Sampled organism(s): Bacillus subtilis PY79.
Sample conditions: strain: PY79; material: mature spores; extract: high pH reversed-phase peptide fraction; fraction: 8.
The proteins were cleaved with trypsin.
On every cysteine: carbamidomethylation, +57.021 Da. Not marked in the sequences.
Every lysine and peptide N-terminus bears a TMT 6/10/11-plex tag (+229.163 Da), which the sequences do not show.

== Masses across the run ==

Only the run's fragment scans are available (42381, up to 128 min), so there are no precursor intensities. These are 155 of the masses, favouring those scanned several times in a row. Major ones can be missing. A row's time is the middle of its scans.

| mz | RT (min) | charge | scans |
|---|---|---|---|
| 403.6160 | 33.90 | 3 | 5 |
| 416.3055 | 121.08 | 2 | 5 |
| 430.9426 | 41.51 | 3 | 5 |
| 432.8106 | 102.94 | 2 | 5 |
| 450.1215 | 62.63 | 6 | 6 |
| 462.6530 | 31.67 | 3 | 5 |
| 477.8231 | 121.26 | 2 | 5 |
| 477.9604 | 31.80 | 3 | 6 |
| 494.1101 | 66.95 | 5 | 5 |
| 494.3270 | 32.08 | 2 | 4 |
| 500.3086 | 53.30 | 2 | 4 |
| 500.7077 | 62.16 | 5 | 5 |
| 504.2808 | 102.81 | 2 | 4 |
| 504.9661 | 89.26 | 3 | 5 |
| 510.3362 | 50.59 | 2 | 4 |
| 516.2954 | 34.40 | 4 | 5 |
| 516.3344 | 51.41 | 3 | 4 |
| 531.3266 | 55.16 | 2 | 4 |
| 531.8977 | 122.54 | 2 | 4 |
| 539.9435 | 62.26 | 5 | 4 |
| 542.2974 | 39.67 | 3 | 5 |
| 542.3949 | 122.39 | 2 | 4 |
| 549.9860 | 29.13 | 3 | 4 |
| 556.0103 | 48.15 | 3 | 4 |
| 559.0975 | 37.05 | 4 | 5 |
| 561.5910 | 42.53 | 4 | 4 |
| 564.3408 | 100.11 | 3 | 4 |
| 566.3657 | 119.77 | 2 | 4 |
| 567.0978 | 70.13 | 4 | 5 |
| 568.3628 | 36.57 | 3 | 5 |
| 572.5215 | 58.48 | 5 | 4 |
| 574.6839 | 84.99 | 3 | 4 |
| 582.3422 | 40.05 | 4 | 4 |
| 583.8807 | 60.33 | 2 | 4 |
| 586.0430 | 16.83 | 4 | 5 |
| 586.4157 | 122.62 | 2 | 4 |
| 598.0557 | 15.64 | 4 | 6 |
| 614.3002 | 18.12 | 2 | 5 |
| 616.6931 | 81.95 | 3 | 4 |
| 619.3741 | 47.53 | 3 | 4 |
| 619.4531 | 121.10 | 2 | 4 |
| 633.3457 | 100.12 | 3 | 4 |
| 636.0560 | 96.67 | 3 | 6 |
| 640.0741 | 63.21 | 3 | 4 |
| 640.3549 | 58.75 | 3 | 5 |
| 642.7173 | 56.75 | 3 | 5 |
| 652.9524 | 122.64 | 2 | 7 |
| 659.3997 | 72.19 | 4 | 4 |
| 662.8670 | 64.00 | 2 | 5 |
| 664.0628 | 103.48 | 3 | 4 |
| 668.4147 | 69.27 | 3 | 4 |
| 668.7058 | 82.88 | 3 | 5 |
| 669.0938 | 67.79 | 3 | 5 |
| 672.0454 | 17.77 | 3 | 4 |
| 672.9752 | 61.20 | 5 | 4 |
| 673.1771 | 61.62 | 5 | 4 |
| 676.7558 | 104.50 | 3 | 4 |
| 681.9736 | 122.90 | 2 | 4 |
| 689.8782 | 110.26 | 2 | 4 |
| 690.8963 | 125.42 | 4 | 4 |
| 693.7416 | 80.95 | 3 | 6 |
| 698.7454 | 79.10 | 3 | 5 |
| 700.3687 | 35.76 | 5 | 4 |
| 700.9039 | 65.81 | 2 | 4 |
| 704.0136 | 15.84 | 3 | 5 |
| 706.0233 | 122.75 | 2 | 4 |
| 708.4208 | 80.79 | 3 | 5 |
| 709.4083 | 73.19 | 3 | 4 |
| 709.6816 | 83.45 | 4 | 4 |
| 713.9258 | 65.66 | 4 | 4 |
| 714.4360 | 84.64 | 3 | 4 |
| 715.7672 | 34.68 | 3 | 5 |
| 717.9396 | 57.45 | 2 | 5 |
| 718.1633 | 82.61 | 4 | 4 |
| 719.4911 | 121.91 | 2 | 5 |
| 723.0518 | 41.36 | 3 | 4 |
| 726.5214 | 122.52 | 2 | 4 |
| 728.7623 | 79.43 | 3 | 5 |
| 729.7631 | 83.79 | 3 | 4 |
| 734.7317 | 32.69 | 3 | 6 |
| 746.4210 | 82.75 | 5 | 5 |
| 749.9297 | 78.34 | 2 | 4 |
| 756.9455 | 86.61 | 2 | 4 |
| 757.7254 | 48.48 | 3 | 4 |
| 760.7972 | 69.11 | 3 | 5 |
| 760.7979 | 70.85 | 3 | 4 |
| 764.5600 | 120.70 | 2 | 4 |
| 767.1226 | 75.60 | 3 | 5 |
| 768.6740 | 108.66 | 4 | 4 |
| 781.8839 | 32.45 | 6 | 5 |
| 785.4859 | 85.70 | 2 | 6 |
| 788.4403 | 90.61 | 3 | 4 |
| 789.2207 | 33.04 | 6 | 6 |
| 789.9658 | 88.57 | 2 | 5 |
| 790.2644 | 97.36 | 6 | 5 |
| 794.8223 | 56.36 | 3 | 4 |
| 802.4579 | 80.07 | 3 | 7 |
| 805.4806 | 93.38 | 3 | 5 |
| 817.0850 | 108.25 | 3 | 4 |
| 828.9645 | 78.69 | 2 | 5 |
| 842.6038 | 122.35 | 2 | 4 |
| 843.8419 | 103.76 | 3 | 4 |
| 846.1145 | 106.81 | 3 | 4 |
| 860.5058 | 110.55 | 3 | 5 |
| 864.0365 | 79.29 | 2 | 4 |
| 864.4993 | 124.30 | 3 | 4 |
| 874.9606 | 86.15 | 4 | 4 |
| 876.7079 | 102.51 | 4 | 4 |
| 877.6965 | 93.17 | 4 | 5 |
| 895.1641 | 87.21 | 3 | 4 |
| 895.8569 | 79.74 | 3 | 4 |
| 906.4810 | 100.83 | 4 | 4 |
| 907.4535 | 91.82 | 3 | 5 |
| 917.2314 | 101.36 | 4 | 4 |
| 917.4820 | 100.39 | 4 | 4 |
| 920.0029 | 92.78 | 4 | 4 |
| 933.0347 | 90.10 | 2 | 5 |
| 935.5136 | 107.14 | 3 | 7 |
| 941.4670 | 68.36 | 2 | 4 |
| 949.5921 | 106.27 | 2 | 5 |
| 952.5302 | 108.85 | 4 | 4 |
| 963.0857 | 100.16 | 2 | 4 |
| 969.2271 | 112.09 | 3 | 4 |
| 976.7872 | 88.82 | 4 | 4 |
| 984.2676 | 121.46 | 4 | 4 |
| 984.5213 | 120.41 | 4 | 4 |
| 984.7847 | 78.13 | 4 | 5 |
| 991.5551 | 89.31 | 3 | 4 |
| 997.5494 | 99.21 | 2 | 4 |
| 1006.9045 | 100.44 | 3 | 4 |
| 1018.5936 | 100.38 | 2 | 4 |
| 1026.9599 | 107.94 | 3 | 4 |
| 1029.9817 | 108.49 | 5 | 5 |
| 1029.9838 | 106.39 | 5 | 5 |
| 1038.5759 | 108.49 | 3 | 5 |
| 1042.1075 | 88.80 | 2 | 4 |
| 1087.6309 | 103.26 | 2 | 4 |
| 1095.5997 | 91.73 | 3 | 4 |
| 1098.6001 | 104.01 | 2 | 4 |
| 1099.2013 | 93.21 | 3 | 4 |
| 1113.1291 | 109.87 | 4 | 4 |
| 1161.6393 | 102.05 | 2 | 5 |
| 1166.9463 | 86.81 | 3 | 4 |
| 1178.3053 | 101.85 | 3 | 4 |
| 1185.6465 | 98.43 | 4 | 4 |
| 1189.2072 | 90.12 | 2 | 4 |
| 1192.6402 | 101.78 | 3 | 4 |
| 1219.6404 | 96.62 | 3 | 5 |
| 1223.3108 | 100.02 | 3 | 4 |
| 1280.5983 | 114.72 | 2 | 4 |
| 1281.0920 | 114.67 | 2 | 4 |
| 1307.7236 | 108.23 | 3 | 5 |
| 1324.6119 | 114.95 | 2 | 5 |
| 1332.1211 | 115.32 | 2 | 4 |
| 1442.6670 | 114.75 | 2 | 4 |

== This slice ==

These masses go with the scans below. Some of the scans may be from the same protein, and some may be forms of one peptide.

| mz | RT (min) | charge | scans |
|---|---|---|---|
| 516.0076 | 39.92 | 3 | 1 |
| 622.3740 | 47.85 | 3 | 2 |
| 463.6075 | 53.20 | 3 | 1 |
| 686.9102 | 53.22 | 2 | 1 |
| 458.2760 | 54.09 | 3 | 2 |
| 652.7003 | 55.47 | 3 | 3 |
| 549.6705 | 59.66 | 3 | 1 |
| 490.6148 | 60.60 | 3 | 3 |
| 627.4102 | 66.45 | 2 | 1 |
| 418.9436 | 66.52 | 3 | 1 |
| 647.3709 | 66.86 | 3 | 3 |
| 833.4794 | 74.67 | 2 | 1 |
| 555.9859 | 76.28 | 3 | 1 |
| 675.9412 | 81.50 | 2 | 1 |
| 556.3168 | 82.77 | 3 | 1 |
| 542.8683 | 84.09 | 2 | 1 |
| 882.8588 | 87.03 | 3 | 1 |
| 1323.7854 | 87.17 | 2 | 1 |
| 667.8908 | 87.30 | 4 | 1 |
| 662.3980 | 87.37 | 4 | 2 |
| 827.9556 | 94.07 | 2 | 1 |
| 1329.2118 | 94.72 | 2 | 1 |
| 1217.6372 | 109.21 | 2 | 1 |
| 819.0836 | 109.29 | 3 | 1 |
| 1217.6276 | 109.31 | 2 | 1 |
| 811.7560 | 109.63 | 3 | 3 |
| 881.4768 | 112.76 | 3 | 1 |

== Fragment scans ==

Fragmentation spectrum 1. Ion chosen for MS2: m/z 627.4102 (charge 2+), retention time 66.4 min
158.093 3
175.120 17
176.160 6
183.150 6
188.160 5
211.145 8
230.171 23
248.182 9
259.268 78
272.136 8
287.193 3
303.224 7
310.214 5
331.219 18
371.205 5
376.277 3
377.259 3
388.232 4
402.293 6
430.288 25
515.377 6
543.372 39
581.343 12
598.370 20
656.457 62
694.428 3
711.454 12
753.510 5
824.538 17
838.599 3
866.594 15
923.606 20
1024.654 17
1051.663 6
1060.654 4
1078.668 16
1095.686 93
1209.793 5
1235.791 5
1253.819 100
Proposed peptide: TVILPIVNR - confident, 99%
From: Valine--tRNA ligase (valS, Q05873)
Matched peaks:
175.120 y_1 +R
388.232 y_3 +VN
598.370 y_5 +PI
711.454 y_6 +L
824.538 y_7 +I
923.606 y_8 +V
331.219 b_1 +T
430.288 b_2 +V
543.372 b_3 +I
656.457 b_4 +L
753.510 b_5 +P
866.594 b_6 +I
158.093 y_1-NH3
272.136 y_2-NH3
371.205 y_3-NH3
581.343 y_5-NH3
694.428 y_6-NH3
303.224 a_1
402.293 a_2
515.377 a_3
838.599 a_6
1253.819 prec
183.150 internal LP-CO
211.145 internal LP
310.214 internal PIV
230.171 intact tag

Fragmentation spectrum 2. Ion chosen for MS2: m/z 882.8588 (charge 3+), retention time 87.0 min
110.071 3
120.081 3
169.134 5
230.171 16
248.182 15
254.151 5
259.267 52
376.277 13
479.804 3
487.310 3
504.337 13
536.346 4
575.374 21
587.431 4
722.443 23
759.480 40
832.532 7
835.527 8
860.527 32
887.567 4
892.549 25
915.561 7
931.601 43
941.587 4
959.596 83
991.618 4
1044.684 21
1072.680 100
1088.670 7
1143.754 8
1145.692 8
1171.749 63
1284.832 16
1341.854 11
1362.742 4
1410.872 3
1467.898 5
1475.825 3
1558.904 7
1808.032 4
Proposed peptide: KGDTVIVLGCGPVGLFAQK - confident, 99%
From: Uncharacterized zinc-type alcohol dehydrogenase-like protein AdhB (adhB, O06012)
Matched peaks:
376.277 y_1 +K
504.337 y_2 +Q
575.374 y_3 +A
722.443 y_4 +F
835.527 y_5 +L
892.549 y_6 +G
991.618 y_7 +V
1088.670 y_8 +P
1145.692 y_9 +G
1362.742 y_11 +GC
1475.825 y_12 +L
587.431 b_1 +K
759.480 b_3 +GD
860.527 b_4 +T
959.596 b_5 +V
1072.680 b_6 +I
1171.749 b_7 +V
1284.832 b_8 +L
1341.854 b_9 +G
1558.904 b_11 +CG
487.310 y_2-NH3
941.587 b_5-H2O
832.532 a_4
931.601 a_5
1044.684 a_6
1143.754 a_7
254.151 internal GPV
120.081 imm(F)
230.171 intact tag

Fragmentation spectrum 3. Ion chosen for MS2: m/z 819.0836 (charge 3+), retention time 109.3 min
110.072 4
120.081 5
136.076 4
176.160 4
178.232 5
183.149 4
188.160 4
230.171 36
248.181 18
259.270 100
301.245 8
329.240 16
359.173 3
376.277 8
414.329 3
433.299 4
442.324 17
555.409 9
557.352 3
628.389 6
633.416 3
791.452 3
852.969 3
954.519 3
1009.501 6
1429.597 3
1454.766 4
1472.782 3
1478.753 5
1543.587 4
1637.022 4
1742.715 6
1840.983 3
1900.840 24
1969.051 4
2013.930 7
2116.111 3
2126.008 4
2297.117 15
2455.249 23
Proposed peptide: VIIPFNIACGECFFCK with a sodium ion in place of a proton (+21.982 Da) (unlocalised) - tentative, 40% / anything else - tentative, 60%
From: Uncharacterized zinc-type alcohol dehydrogenase-like protein AdhB (adhB, O06012), if the peptide is right
Matched peaks:
376.277 y_1 +K
1429.597 y_9
1900.840 y_13
2013.930 y_14 +I
329.240 b_1 +V
442.324 b_2 +I
555.409 b_3 +I
301.245 a_1
414.329 a_2
2455.249 prec
359.173 internal PFN
120.081 imm(F)
230.171 intact tag

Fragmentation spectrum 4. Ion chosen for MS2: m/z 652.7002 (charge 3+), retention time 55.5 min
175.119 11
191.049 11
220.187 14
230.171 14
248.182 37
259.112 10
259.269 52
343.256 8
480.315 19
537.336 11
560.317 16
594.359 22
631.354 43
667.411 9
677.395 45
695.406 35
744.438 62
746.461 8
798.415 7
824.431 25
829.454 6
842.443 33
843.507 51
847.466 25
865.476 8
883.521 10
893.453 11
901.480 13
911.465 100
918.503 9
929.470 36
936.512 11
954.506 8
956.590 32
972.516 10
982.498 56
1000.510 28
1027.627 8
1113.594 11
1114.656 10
Proposed peptide: LHGGTM[Oxidation]SALVIASQAVR - confident, 99%
From: Uncharacterized zinc-type alcohol dehydrogenase-like protein AdhB (adhB, O06012)
Matched peaks:
175.119 y_1 +R
560.317 y_5
631.354 y_6 +A
744.438 y_7 +I
843.507 y_8 +V
956.590 y_9 +L
1027.627 y_10 +A
1114.656 y_11 +S
343.256 b_1 +L
480.315 b_2 +H
537.336 b_3 +G
594.359 b_4 +G
695.406 b_5 +T
842.443 b_6 +M[Oxidation]
929.470 b_7 +S
1000.510 b_8 +A
1113.594 b_9 +L
798.415 y_16-H2O^2+
677.395 b_5-H2O
824.431 b_6-H2O
865.476 b_7-CH4SO
911.465 b_7-H2O
936.512 b_8-CH4SO
982.498 b_8-H2O
667.411 a_5
901.480 a_7
972.516 a_8
230.171 intact tag

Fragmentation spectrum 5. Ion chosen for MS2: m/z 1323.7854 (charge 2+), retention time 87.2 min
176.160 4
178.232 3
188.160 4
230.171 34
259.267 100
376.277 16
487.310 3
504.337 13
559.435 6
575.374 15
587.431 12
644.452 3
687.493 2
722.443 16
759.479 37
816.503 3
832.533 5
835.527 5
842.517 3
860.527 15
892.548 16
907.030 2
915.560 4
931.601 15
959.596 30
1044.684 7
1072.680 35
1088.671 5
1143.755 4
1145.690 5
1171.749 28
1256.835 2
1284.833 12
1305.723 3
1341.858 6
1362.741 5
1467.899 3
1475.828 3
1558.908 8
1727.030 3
Same neutral mass as scan 2, in a different charge state and at about the same time. The peaks in common include scan 2's y_3, y_4, y_5, y_6, y_8, y_9, y_11 and y_12.
Proposed peptide: KGDTVIVLGCGPVGLFAQK - confident, 99%
From: Uncharacterized zinc-type alcohol dehydrogenase-like protein AdhB (adhB, O06012)
Matched peaks:
376.277 y_1 +K
504.337 y_2 +Q
575.374 y_3 +A
722.443 y_4 +F
835.527 y_5 +L
892.548 y_6 +G
1088.671 y_8 +PV
1145.690 y_9 +G
1305.723 y_10 +C
1362.741 y_11 +G
1475.828 y_12 +L
587.431 b_1 +K
644.452 b_2 +G
759.479 b_3 +D
860.527 b_4 +T
959.596 b_5 +V
1072.680 b_6 +I
1171.749 b_7 +V
1284.833 b_8 +L
1341.858 b_9 +G
1558.908 b_11 +CG
487.310 y_2-NH3
842.517 b_4-H2O
559.435 a_1
832.533 a_4
931.601 a_5
1044.684 a_6
1143.755 a_7
1256.835 a_8
230.171 intact tag

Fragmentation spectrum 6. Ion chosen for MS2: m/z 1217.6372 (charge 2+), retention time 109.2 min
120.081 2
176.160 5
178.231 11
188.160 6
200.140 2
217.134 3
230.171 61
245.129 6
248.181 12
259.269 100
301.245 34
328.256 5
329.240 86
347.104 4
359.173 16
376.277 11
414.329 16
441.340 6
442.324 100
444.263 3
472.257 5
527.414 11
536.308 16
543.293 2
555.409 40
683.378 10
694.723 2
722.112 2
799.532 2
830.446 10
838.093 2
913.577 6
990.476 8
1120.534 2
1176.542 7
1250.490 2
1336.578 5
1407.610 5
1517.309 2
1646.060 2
Proposed peptide: VIIPFNIACGECFFCK with an M+1 precursor - confident, 99%
From: Uncharacterized zinc-type alcohol dehydrogenase-like protein AdhB (adhB, O06012)
Matched peaks:
376.277 y_1 +K
536.308 y_2 +C
683.378 y_3 +F
830.446 y_4 +F
990.476 y_5 +C
1176.542 y_7 +GE
1336.578 y_8 +C
1407.610 y_9 +A
329.240 b_1 +V
442.324 b_2 +I
555.409 b_3 +I
799.532 b_5 +PF
913.577 b_6 +N
301.245 a_1
414.329 a_2
527.414 a_3
217.134 internal PF-CO
245.129 internal PF
347.104 internal CGE
359.173 internal PFN
472.257 internal IPFN
543.293 internal PFNIA
120.081 imm(F)
230.171 intact tag

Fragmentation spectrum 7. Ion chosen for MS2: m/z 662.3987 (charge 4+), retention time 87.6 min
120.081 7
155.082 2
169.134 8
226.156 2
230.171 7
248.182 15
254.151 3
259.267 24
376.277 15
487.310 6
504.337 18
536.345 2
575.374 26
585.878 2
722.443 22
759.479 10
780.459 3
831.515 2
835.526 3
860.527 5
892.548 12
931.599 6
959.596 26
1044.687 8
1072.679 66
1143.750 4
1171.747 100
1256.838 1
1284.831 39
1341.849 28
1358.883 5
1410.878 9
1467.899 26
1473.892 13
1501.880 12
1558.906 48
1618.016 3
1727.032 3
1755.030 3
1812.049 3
Same neutral mass as scan 5, in a different charge state and at about the same time. Shared peaks include that scan's b_9, b_11, y_1, y_2, y_3, y_4, y_5 and y_6.
Proposed peptide: KGDTVIVLGCGPVGLFAQK - confident, 99%
From: Uncharacterized zinc-type alcohol dehydrogenase-like protein AdhB (adhB, O06012)
Matched peaks:
376.277 y_1 +K
504.337 y_2 +Q
575.374 y_3 +A
722.443 y_4 +F
835.526 y_5 +L
892.548 y_6 +G
759.479 b_3 +KGD
860.527 b_4 +T
959.596 b_5 +V
1072.679 b_6 +I
1171.747 b_7 +V
1284.831 b_8 +L
1341.849 b_9 +G
1501.880 b_10 +C
1558.906 b_11 +G
1755.030 b_13 +PV
1812.049 b_14 +G
487.310 y_2-NH3
931.599 a_5
1044.687 a_6
1143.750 a_7
1256.838 a_8
1473.892 a_10
1727.032 a_13
155.082 internal GP
254.151 internal GPV
120.081 imm(F)
230.171 intact tag

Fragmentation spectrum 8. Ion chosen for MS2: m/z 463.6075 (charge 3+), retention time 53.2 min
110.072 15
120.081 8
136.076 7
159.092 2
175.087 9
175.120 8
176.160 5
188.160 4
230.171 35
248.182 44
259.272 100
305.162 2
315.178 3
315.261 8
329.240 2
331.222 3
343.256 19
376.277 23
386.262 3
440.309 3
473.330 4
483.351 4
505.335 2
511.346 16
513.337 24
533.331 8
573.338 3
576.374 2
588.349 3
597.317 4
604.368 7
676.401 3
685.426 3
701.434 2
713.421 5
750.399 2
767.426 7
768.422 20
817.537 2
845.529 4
Proposed peptide: IPAW[Oxidation]YHK - leaning, 75% / anything else - doubtful, 25%
From: Valine--tRNA ligase (valS, Q05873), if the peptide is right
Matched peaks:
376.277 y_1 +K
513.337 y_2 +H
676.401 y_3 +Y
343.256 b_1 +I
440.309 b_2 +P
511.346 b_3 +A
713.421 b_4 +W[Oxidation]
315.261 a_1
483.351 a_3
685.426 a_4
110.072 imm(H)
136.076 imm(Y)
159.092 imm(W)
230.171 intact tag

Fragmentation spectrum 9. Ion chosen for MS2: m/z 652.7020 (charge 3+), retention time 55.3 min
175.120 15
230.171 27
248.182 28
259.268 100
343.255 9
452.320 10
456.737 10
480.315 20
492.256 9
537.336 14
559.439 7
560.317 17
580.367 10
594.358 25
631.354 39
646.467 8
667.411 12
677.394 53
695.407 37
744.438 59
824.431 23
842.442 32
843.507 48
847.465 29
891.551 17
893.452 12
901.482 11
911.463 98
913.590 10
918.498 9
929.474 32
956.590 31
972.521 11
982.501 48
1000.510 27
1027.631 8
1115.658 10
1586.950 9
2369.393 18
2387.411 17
The same precursor as scan 4 and at about the same time. Shared peaks include scan 4's b_8, y_1, y_5, y_6, y_7, y_8, y_9 and y_10.
Proposed peptide: LHGGTM[Oxidation]SALVIASQAVR - confident, 99%
From: Uncharacterized zinc-type alcohol dehydrogenase-like protein AdhB (adhB, O06012)
Matched peaks:
175.120 y_1 +R
560.317 y_5
631.354 y_6 +A
744.438 y_7 +I
843.507 y_8 +V
956.590 y_9 +L
1027.631 y_10 +A
343.255 b_1 +L
480.315 b_2 +H
537.336 b_3 +G
594.358 b_4 +G
695.407 b_5 +T
842.442 b_6 +M[Oxidation]
929.474 b_7 +S
1000.510 b_8 +A
677.394 b_5-H2O
824.431 b_6-H2O
911.463 b_7-H2O
982.501 b_8-H2O
452.320 a_2
667.411 a_5
901.482 a_7
972.521 a_8
230.171 intact tag

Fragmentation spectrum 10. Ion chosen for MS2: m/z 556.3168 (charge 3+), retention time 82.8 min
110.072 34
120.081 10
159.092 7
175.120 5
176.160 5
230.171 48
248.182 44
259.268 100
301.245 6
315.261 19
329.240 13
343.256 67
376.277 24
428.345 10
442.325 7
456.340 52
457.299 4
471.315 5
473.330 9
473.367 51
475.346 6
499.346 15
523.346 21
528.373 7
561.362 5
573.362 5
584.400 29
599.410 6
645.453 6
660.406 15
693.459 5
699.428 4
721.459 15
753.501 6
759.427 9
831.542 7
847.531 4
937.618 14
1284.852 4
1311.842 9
Proposed peptide: VPFAN[Deamidated]FTHFK - fairly confident, 95%
From: Uncharacterized zinc-type alcohol dehydrogenase-like protein AdhB (adhB, O06012)
Matched peaks:
376.277 y_1 +K
523.346 y_2 +F
660.406 y_3 +H
329.240 b_1 +V
573.362 b_3 +PF
759.427 b_5 +AN[Deamidated]
301.245 a_1
110.072 imm(H)
120.081 imm(F)
230.171 intact tag

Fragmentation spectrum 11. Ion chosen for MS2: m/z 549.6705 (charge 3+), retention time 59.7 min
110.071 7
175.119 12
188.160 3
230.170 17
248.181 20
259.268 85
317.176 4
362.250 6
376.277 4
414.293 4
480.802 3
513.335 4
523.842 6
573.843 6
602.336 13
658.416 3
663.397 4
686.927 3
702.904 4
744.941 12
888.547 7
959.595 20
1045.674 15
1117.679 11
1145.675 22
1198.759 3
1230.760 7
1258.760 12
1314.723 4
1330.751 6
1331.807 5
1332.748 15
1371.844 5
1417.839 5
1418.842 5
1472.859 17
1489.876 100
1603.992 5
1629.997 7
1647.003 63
Proposed peptide: SVADKWILTR - confident, 99%
From: Valine--tRNA ligase (valS, Q05873)
Matched peaks:
175.119 y_1 +R
1045.674 y_6
602.336 b_4
959.595 b_5 +K
1145.675 b_6 +W
1258.760 b_7 +I
1371.844 b_8 +L
1117.679 a_6
1230.760 a_7
1647.003 prec
230.170 intact tag

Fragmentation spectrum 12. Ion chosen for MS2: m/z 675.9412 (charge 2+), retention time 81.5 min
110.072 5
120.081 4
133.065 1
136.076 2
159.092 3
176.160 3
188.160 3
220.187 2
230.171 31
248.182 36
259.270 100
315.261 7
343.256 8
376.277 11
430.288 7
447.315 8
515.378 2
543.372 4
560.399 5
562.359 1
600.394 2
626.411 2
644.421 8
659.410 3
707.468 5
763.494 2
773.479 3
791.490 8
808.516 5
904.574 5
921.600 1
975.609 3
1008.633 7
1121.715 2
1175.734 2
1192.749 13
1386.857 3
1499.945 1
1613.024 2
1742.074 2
Proposed peptide: LSLTFIAK - confident, 99%
From: Uncharacterized HTH-type transcriptional regulator YezE (yezE, Q7WY76)
Matched peaks:
376.277 y_1 +K
447.315 y_2 +A
560.399 y_3 +I
707.468 y_4 +F
808.516 y_5 +T
921.600 y_6 +L
1008.633 y_7 +S
343.256 b_1 +L
430.288 b_2 +S
543.372 b_3 +L
644.421 b_4 +T
791.490 b_5 +F
904.574 b_6 +I
975.609 b_7 +A
626.411 b_4-H2O
773.479 b_5-H2O
315.261 a_1
515.378 a_3
763.494 a_5
120.081 imm(F)
230.171 intact tag

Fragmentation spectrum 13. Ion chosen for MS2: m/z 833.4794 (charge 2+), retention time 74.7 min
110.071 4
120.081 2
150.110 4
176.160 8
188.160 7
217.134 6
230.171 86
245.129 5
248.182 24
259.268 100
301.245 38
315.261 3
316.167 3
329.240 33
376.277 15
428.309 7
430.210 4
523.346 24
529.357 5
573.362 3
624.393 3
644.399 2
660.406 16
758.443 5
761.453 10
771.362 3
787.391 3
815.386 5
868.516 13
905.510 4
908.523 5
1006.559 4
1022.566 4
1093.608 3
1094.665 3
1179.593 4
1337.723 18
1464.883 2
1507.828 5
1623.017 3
Relative to scan 10, the neutral mass is about 0.98 Da lighter. Shared peaks include scan 10's b_1, b_3, y_1, y_2 and y_3. Shifted by that mass: scan 10's b_5 to 758.443.
Proposed peptide: VPFANFTHFK - confident, 99%
From: Uncharacterized zinc-type alcohol dehydrogenase-like protein AdhB (adhB, O06012)
Matched peaks:
376.277 y_1 +K
523.346 y_2 +F
660.406 y_3 +H
761.453 y_4 +T
908.523 y_5 +F
1022.566 y_6 +N
1093.608 y_7 +A
1337.723 y_9 +PF
329.240 b_1 +V
573.362 b_3 +PF
644.399 b_4 +A
758.443 b_5 +N
905.510 b_6 +F
1006.559 b_7 +T
301.245 a_1
316.167 internal PFA
430.210 internal PFAN
110.071 imm(H)
120.081 imm(F)
230.171 intact tag

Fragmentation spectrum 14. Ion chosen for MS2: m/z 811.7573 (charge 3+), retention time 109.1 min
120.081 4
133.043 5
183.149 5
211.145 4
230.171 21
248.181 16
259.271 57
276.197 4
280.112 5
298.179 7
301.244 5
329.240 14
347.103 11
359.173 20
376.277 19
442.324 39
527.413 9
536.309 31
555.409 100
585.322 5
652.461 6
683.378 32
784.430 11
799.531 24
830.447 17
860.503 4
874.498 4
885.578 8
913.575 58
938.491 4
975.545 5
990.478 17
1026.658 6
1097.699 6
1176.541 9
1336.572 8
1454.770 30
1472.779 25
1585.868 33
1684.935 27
Proposed peptide: VIIPFNIACGECFFCK - confident, 99%
From: Uncharacterized zinc-type alcohol dehydrogenase-like protein AdhB (adhB, O06012)
Matched peaks:
376.277 y_1 +K
536.309 y_2 +C
683.378 y_3 +F
830.447 y_4 +F
990.478 y_5 +C
1176.541 y_7 +GE
1336.572 y_8 +C
329.240 b_1 +V
442.324 b_2 +I
555.409 b_3 +I
652.461 b_4 +P
799.531 b_5 +F
913.575 b_6 +N
1026.658 b_7 +I
1097.699 b_8 +A
301.244 a_1
527.413 a_3
885.578 a_6
183.149 internal IP-CO
211.145 internal IP
347.103 internal CGE
359.173 internal PFN
120.081 imm(F)
133.043 imm(C(cam))
230.171 intact tag

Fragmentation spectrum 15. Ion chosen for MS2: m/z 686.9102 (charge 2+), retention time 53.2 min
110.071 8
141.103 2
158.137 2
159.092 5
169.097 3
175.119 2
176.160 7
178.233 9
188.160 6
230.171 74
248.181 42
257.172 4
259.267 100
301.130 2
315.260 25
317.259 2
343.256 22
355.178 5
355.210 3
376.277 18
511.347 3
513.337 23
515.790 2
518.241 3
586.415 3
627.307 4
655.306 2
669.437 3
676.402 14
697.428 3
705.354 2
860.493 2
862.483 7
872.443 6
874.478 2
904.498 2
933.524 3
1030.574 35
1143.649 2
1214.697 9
Proposed peptide: IPAWYHK - confident, 99%
From: Valine--tRNA ligase (valS, Q05873)
Matched peaks:
376.277 y_1 +K
513.337 y_2 +H
676.402 y_3 +Y
862.483 y_4 +W
933.524 y_5 +A
1030.574 y_6 +P
515.790 y_6^2+
343.256 b_1 +I
511.347 b_3 +PA
697.428 b_4 +W
860.493 b_5 +Y
315.260 a_1
669.437 a_4
355.178 internal PAW
518.241 internal PAWY
655.306 internal PAWYH
110.071 imm(H)
159.092 imm(W)
230.171 intact tag

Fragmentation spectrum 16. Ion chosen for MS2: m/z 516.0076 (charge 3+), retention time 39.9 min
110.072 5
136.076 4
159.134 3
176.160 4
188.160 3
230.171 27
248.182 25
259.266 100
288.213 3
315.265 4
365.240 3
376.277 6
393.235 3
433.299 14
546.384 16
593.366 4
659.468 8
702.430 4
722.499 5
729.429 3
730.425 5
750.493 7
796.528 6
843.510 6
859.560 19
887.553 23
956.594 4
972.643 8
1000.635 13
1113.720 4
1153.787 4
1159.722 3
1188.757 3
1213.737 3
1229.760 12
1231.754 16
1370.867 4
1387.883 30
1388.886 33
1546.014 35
Proposed peptide: YKHLIGK - confident, 99%
From: Valine--tRNA ligase (valS, Q05873)
Matched peaks:
376.277 y_1 +K
433.299 y_2 +G
546.384 y_3 +I
659.468 y_4 +L
796.528 y_5 +H
1153.787 y_6 +K
393.235 b_1 +Y
750.493 b_2 +K
887.553 b_3 +H
1000.635 b_4 +L
1113.720 b_5 +I
365.240 a_1
722.499 a_2
859.560 a_3
972.643 a_4
1546.014 prec
110.072 imm(H)
136.076 imm(Y)
230.171 intact tag

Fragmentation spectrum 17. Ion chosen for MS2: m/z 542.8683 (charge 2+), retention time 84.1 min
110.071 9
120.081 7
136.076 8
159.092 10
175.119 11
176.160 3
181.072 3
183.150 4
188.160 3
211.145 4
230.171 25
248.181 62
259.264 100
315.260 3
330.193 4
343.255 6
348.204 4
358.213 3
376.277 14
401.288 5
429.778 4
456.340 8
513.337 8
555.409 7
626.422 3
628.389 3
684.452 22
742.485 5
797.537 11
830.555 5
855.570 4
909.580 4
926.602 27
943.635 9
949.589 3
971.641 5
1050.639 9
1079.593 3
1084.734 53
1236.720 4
Proposed peptide: LLVELIR - confident, 98%
From: Valine--tRNA ligase (valS, Q05873)
Matched peaks:
175.119 y_1 +R
401.288 y_3 +LI
742.485 y_6 +LVE
343.255 b_1 +L
456.340 b_2 +L
555.409 b_3 +V
684.452 b_4 +E
797.537 b_5 +L
315.260 a_1
1084.734 prec
230.171 intact tag

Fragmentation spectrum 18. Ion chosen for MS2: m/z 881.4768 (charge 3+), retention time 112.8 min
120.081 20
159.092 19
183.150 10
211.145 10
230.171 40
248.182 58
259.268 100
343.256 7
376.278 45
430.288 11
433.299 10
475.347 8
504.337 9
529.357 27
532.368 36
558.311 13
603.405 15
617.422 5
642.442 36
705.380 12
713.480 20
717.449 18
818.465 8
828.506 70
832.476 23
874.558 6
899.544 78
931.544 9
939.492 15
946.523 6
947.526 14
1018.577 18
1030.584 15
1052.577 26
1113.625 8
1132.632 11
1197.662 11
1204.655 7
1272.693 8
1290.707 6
Proposed peptide: LSVIADAMTTGFWSVDNAGVK with an M+2 precursor - confident, 99%
From: Uncharacterized zinc-type alcohol dehydrogenase-like protein AdhB (adhB, O06012)
Matched peaks:
376.278 y_1 +K
475.347 y_2 +V
532.368 y_3 +G
603.405 y_4 +A
717.449 y_5 +N
832.476 y_6 +D
931.544 y_7 +V
1018.577 y_8 +S
1204.655 y_9 +W
343.256 b_1 +L
430.288 b_2 +S
529.357 b_3 +V
642.442 b_4 +I
713.480 b_5 +A
828.506 b_6 +D
899.544 b_7 +A
1030.584 b_8 +M
1113.625 b_9-H2O
120.081 imm(F)
159.092 imm(W)
230.171 intact tag

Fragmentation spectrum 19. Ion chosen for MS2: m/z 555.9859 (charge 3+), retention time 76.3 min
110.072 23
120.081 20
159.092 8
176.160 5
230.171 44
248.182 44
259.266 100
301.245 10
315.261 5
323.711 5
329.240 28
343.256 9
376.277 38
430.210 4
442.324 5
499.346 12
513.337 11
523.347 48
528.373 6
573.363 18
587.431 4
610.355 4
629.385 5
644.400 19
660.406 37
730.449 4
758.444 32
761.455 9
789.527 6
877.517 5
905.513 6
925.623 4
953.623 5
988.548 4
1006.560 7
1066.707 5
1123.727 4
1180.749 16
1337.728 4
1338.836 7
Same neutral mass as scan 13, at another charge, but 2 min later. Recurring here: scan 13's b_5, b_6, b_7, y_1, y_2, y_3, y_4 and y_9.
Proposed peptide: VPFANFTHFK - confident, 99%
From: Uncharacterized zinc-type alcohol dehydrogenase-like protein AdhB (adhB, O06012)
Matched peaks:
376.277 y_1 +K
523.347 y_2 +F
660.406 y_3 +H
761.455 y_4 +T
1337.728 y_9
329.240 b_1 +V
573.363 b_3 +PF
644.400 b_4 +A
758.444 b_5 +N
905.513 b_6 +F
1006.560 b_7 +T
988.548 b_7-H2O
301.245 a_1
730.449 a_5
877.517 a_6
430.210 internal PFAN
110.072 imm(H)
120.081 imm(F)
230.171 intact tag

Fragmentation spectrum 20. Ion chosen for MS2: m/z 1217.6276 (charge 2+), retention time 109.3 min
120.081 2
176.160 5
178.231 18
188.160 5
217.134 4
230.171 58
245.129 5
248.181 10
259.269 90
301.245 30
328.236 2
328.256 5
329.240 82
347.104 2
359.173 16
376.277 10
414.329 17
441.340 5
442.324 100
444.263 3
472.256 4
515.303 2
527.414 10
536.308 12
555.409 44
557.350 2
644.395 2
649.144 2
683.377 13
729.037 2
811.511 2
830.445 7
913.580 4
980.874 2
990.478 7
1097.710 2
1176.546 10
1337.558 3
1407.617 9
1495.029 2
Proposed peptide: VIIPFNIACGECFFCK with an M+1 precursor - confident, 99%
From: Uncharacterized zinc-type alcohol dehydrogenase-like protein AdhB (adhB, O06012)
Matched peaks:
376.277 y_1 +K
536.308 y_2 +C
683.377 y_3 +F
830.445 y_4 +F
990.478 y_5 +C
1176.546 y_7 +GE
1407.617 y_9 +AC
329.240 b_1 +V
442.324 b_2 +I
555.409 b_3 +I
913.580 b_6 +PFN
301.245 a_1
414.329 a_2
527.414 a_3
217.134 internal PF-CO
245.129 internal PF
347.104 internal CGE
359.173 internal PFN
472.256 internal IPFN
120.081 imm(F)
230.171 intact tag

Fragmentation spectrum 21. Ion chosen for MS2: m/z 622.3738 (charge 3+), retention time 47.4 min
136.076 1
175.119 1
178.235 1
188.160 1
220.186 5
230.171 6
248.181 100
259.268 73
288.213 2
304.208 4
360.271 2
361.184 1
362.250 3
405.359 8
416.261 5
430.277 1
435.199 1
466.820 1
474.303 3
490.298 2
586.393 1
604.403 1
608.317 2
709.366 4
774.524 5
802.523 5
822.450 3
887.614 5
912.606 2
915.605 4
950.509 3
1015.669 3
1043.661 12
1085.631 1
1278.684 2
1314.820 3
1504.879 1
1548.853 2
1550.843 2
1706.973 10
Proposed peptide: KGGTIQITGVYGGR - fairly confident, 90%
From: Uncharacterized zinc-type alcohol dehydrogenase-like protein AdhB (adhB, O06012)
Matched peaks:
175.119 y_1 +R
608.317 y_6
709.366 y_7 +T
822.450 y_8 +I
950.509 y_9 +Q
1278.684 y_13
802.523 b_4
915.605 b_5 +I
1043.661 b_6 +Q
1314.820 b_9 +ITG
435.199 y_4-NH3
774.524 a_4
887.614 a_5
1015.669 a_6
136.076 imm(Y)
230.171 intact tag

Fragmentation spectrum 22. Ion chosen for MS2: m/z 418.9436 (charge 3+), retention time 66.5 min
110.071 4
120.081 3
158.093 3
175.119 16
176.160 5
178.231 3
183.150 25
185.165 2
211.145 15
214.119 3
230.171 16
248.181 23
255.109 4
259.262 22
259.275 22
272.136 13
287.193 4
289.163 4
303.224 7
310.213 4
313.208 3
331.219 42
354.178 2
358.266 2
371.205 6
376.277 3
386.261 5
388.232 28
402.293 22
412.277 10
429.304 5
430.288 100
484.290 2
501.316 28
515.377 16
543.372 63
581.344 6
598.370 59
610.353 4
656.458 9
Proposed peptide: TVILPIVNR with an M+1 precursor - confident, 99%
From: Valine--tRNA ligase (valS, Q05873)
Matched peaks:
175.119 y_1 +R
289.163 y_2 +N
388.232 y_3 +V
501.316 y_4 +I
598.370 y_5 +P
331.219 b_1 +T
430.288 b_2 +V
543.372 b_3 +I
656.458 b_4 +L
158.093 y_1-NH3
272.136 y_2-NH3
371.205 y_3-NH3
484.290 y_4-NH3
581.344 y_5-NH3
412.277 b_2-H2O
303.224 a_1
402.293 a_2
515.377 a_3
183.150 internal LP-CO
211.145 internal LP
214.119 internal VN
310.213 internal PIV
230.171 intact tag

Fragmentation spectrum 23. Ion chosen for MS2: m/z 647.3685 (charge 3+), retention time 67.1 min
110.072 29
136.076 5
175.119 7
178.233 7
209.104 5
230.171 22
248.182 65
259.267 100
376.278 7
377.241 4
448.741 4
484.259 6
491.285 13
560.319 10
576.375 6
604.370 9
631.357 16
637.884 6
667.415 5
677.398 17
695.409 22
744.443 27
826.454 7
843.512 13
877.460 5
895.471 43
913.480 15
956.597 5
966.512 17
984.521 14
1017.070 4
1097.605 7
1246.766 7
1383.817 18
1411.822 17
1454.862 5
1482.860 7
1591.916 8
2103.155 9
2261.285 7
Against scan 4, this peptide measures about 16.00 Da lighter. Recurring here: scan 4's b_5, y_1, y_5, y_6, y_7, y_8 and y_9. Moved by the same mass: that scan's b_6 to 826.454, b_7 to 913.480, b_8 to 984.521, b_9 to 1097.605.
Proposed peptide: LHGGTMSALVIASQAVR - confident, 99%
From: Uncharacterized zinc-type alcohol dehydrogenase-like protein AdhB (adhB, O06012)
Matched peaks:
175.119 y_1 +R
560.319 y_5
631.357 y_6 +A
744.443 y_7 +I
843.512 y_8 +V
956.597 y_9 +L
695.409 b_5
826.454 b_6 +M
913.480 b_7 +S
984.521 b_8 +A
1097.605 b_9 +L
677.398 b_5-H2O
895.471 b_7-H2O
966.512 b_8-H2O
667.415 a_5
110.072 imm(H)
230.171 intact tag

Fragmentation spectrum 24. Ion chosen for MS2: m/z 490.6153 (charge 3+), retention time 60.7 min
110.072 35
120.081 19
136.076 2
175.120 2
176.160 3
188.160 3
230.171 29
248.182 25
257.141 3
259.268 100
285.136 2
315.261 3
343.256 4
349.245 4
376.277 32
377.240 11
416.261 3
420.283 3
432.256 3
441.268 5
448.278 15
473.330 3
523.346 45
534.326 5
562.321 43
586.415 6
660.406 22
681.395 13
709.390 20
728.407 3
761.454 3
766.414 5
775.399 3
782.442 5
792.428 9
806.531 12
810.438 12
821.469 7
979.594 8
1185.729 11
Relative to scan 19, this peptide measures about 196.11 Da lighter. Recurring here: that scan's y_1, y_2, y_3 and y_4. Moved by the same mass: that scan's b_4 to 448.278 (b_2 here), b_5 to 562.321 (b_3 here), b_6 to 709.390 (b_4 here), b_7 to 810.438 (b_5 here).
Proposed peptide: FANFTHFK - confident, 99%
From: Uncharacterized zinc-type alcohol dehydrogenase-like protein AdhB (adhB, O06012)
Matched peaks:
376.277 y_1 +K
523.346 y_2 +F
660.406 y_3 +H
761.454 y_4 +T
377.240 b_1 +F
448.278 b_2 +A
562.321 b_3 +N
709.390 b_4 +F
810.438 b_5 +T
792.428 b_5-H2O
349.245 a_1
420.283 a_2
534.326 a_3
681.395 a_4
782.442 a_5
257.141 internal HF-CO
285.136 internal HF
110.072 imm(H)
120.081 imm(F)
230.171 intact tag

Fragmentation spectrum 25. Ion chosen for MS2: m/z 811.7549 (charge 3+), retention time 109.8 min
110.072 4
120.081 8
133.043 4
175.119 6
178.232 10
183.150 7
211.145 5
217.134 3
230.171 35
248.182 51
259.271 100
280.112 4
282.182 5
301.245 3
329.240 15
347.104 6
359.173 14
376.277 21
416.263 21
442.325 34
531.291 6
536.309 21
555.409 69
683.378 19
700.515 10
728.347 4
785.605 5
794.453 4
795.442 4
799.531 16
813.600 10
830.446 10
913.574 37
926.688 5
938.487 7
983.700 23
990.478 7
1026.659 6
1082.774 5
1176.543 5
Same precursor as scan 14. The peaks in common include that scan's b_6, b_7, y_1, y_2, y_3, y_4, y_5 and y_7.
Proposed peptide: VIIPFNIACGECFFCK - confident, 99%
From: Uncharacterized zinc-type alcohol dehydrogenase-like protein AdhB (adhB, O06012)
Matched peaks:
376.277 y_1 +K
536.309 y_2 +C
683.378 y_3 +F
830.446 y_4 +F
990.478 y_5 +C
1176.543 y_7 +GE
329.240 b_1 +V
442.325 b_2 +I
555.409 b_3 +I
799.531 b_5 +PF
913.574 b_6 +N
1026.659 b_7 +I
301.245 a_1
183.150 internal IP-CO
211.145 internal IP
347.104 internal CGE
359.173 internal PFN
120.081 imm(F)
133.043 imm(C(cam))
230.171 intact tag

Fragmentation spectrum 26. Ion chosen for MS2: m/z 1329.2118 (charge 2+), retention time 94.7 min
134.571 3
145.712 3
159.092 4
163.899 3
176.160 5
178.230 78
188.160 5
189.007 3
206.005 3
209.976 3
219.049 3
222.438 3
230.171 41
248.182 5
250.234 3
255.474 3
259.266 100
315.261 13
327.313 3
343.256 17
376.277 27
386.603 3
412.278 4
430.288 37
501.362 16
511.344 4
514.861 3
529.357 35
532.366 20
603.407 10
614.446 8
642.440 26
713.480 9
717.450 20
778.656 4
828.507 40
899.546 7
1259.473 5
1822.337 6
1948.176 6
Proposed peptide: LSVIADAM[Oxidation]TTGFWSVDNAGVK with an M+1 precursor - fairly confident, 90% / LSVIADAMTTGFW[Oxidation]SVDNAGVK with an M+1 precursor - doubtful, 5%
The fragments leave the site open.
From: Uncharacterized zinc-type alcohol dehydrogenase-like protein AdhB (adhB, O06012)
Matched peaks (first sequence):
376.277 y_1 +K
532.366 y_3 +GV
603.407 y_4 +A
717.450 y_5 +N
343.256 b_1 +L
430.288 b_2 +S
529.357 b_3 +V
642.440 b_4 +I
713.480 b_5 +A
828.507 b_6 +D
899.546 b_7 +A
412.278 b_2-H2O
511.344 b_3-H2O
315.261 a_1
501.362 a_3
614.446 a_4
159.092 imm(W)
230.171 intact tag

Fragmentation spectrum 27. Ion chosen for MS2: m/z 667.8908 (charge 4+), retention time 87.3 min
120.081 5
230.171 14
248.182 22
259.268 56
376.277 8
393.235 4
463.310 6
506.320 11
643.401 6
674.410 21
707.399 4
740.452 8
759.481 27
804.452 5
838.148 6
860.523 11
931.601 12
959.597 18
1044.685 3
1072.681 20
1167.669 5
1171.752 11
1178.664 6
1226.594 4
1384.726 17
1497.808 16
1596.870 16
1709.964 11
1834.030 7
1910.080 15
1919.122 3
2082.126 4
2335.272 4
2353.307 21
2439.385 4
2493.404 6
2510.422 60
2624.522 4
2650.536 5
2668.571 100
Proposed peptide: not identified

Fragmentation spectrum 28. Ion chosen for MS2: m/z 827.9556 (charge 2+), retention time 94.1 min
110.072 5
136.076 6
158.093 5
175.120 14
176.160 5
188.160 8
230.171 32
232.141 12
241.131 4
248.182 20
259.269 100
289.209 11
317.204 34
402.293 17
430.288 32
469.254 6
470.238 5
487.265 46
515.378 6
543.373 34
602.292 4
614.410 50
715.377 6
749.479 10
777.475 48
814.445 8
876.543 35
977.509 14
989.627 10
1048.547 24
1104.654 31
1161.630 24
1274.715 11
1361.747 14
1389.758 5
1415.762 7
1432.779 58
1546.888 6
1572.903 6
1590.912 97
Proposed peptide: SILAYVLDQTM[Oxidation]R - confident, 99%
From: Valine--tRNA ligase (valS, Q05873)
Matched peaks:
175.120 y_1 +R
317.204 b_1 +S
430.288 b_2 +I
543.373 b_3 +L
614.410 b_4 +A
777.475 b_5 +Y
876.543 b_6 +V
989.627 b_7 +L
1104.654 b_8 +D
158.093 y_1-NH3
487.265 y_4-CH4SO
602.292 y_5-CH4SO
715.377 y_6-CH4SO
814.445 y_7-CH4SO
977.509 y_8-CH4SO
1048.547 y_9-CH4SO
1161.630 y_10-CH4SO
1274.715 y_11-CH4SO
289.209 a_1
402.293 a_2
515.378 a_3
749.479 a_5
136.076 imm(Y)
230.171 intact tag

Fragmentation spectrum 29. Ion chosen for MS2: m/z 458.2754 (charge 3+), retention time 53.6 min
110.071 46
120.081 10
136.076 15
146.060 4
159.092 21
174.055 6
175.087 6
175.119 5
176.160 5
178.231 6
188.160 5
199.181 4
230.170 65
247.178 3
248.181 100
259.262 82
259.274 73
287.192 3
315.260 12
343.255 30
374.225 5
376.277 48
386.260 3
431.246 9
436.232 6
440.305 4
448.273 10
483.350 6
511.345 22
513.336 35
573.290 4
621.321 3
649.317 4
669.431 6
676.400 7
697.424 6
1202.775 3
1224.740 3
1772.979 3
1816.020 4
Same neutral mass as scan 15, in a different charge state and at about the same time. The peaks in common include that scan's b_1, b_3, b_4, y_1, y_2 and y_3.
Proposed peptide: IPAWYHK - confident, 99%
From: Valine--tRNA ligase (valS, Q05873)
Matched peaks:
376.277 y_1 +K
513.336 y_2 +H
676.400 y_3 +Y
343.255 b_1 +I
440.305 b_2 +P
511.345 b_3 +A
697.424 b_4 +W
315.260 a_1
483.350 a_3
669.431 a_4
110.071 imm(H)
136.076 imm(Y)
159.092 imm(W)
230.170 intact tag

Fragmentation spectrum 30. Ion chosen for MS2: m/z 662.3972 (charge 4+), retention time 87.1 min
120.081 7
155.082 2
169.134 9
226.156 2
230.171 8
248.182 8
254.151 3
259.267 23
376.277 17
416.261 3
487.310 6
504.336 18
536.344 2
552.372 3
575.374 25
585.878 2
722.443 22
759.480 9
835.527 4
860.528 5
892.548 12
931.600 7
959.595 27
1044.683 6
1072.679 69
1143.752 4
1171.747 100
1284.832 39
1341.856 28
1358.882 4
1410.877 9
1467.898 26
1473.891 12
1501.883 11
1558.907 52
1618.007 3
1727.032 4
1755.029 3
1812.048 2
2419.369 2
Same neutral mass as scan 5, at another charge and at about the same time. Shared peaks include scan 5's b_9, b_11, y_1, y_2, y_3, y_4, y_5 and y_6.
Proposed peptide: KGDTVIVLGCGPVGLFAQK - confident, 99%
From: Uncharacterized zinc-type alcohol dehydrogenase-like protein AdhB (adhB, O06012)
Matched peaks:
376.277 y_1 +K
504.336 y_2 +Q
575.374 y_3 +A
722.443 y_4 +F
835.527 y_5 +L
892.548 y_6 +G
759.480 b_3 +KGD
860.528 b_4 +T
959.595 b_5 +V
1072.679 b_6 +I
1171.747 b_7 +V
1284.832 b_8 +L
1341.856 b_9 +G
1501.883 b_10 +C
1558.907 b_11 +G
1755.029 b_13 +PV
1812.048 b_14 +G
487.310 y_2-NH3
931.600 a_5
1044.683 a_6
1143.752 a_7
1473.891 a_10
1727.032 a_13
155.082 internal GP
254.151 internal GPV
120.081 imm(F)
230.171 intact tag

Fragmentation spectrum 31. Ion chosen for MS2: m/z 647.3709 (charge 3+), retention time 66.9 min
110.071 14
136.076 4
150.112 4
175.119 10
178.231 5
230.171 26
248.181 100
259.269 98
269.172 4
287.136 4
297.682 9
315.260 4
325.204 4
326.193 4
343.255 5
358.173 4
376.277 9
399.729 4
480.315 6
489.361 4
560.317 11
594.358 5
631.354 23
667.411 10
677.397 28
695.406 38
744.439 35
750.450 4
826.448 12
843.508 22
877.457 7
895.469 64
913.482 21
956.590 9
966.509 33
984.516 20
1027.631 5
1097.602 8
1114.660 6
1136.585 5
Same precursor as scan 23 and at about the same time. The peaks in common include scan 23's b_8, b_9, y_1, y_5, y_6, y_7, y_8 and y_9.
Proposed peptide: LHGGTMSALVIASQAVR - confident, 99%
From: Uncharacterized zinc-type alcohol dehydrogenase-like protein AdhB (adhB, O06012)
Matched peaks:
175.119 y_1 +R
560.317 y_5
631.354 y_6 +A
744.439 y_7 +I
843.508 y_8 +V
956.590 y_9 +L
1027.631 y_10 +A
1114.660 y_11 +S
343.255 b_1 +L
480.315 b_2 +H
269.172 b_3^2+ +G
594.358 b_4 +G
297.682 b_4^2+
695.406 b_5 +T
826.448 b_6 +M
913.482 b_7 +S
984.516 b_8 +A
1097.602 b_9 +L
677.397 b_5-H2O
895.469 b_7-H2O
966.509 b_8-H2O
315.260 a_1
667.411 a_5
287.136 internal ASQ
358.173 internal ASQA
110.071 imm(H)
230.171 intact tag

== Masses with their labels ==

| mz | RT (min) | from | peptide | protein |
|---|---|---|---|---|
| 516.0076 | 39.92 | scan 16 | YKHLIGK | valS |
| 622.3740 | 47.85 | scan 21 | KGGTIQITGVYGGR | adhB |
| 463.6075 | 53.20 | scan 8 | IPAW[Oxidation]YHK (uncertain) | valS, if the peptide is right |
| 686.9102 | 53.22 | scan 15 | IPAWYHK | valS |
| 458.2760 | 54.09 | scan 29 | IPAWYHK | valS |
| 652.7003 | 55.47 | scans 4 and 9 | LHGGTM[Oxidation]SALVIASQAVR | adhB |
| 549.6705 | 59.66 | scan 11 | SVADKWILTR | valS |
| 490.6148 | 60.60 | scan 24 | FANFTHFK | adhB |
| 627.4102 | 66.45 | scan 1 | TVILPIVNR | valS |
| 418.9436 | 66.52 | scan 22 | TVILPIVNR with an M+1 precursor | valS |
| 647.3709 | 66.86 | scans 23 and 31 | LHGGTMSALVIASQAVR | adhB |
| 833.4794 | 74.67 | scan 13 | VPFANFTHFK | adhB |
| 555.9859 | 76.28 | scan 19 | VPFANFTHFK | adhB |
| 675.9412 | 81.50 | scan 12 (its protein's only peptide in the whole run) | LSLTFIAK | yezE (rests on one peptide) |
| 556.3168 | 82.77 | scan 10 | VPFAN[Deamidated]FTHFK | adhB |
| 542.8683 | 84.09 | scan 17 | LLVELIR | valS |
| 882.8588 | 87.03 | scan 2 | KGDTVIVLGCGPVGLFAQK | adhB |
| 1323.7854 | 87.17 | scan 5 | KGDTVIVLGCGPVGLFAQK | adhB |
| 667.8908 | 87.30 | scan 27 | unassigned | - |
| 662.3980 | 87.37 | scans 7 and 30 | KGDTVIVLGCGPVGLFAQK | adhB |
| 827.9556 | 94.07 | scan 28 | SILAYVLDQTM[Oxidation]R | valS |
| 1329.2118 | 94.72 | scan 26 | LSVIADAM[Oxidation]TTGFWSVDNAGVK with an M+1 precursor (site uncertain) | adhB |
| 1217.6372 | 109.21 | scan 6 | VIIPFNIACGECFFCK with an M+1 precursor | adhB |
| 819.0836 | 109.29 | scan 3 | VIIPFNIACGECFFCK + a sodium ion in place of a proton (+21.982 Da) (site open) (only a guess) | adhB, if the peptide is right |
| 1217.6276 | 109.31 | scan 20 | VIIPFNIACGECFFCK with an M+1 precursor | adhB |
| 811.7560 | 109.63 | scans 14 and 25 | VIIPFNIACGECFFCK | adhB |
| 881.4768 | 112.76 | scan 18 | LSVIADAMTTGFWSVDNAGVK with an M+2 precursor | adhB |

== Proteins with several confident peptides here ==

- Scans 1, 11, 15, 16, 17, 22, 28 and 29: 6 peptides of Valine--tRNA ligase (valS, Q05873). These scans cover residues 242-257, 418-424, 605-614, 671-682 and 729-735 of its 880 residues. Scan 8 may belong here too.
- Scans 2, 4, 5, 6, 7, 9, 10, 13, 14, 18, 19, 20, 21, 23, 24, 25, 26, 30 and 31: 7 peptides of Uncharacterized zinc-type alcohol dehydrogenase-like protein AdhB (adhB, O06012). These scans cover residues 82-97, 136-145, 157-196 and 273-303 of its 378 residues. Scan 3 may belong here too.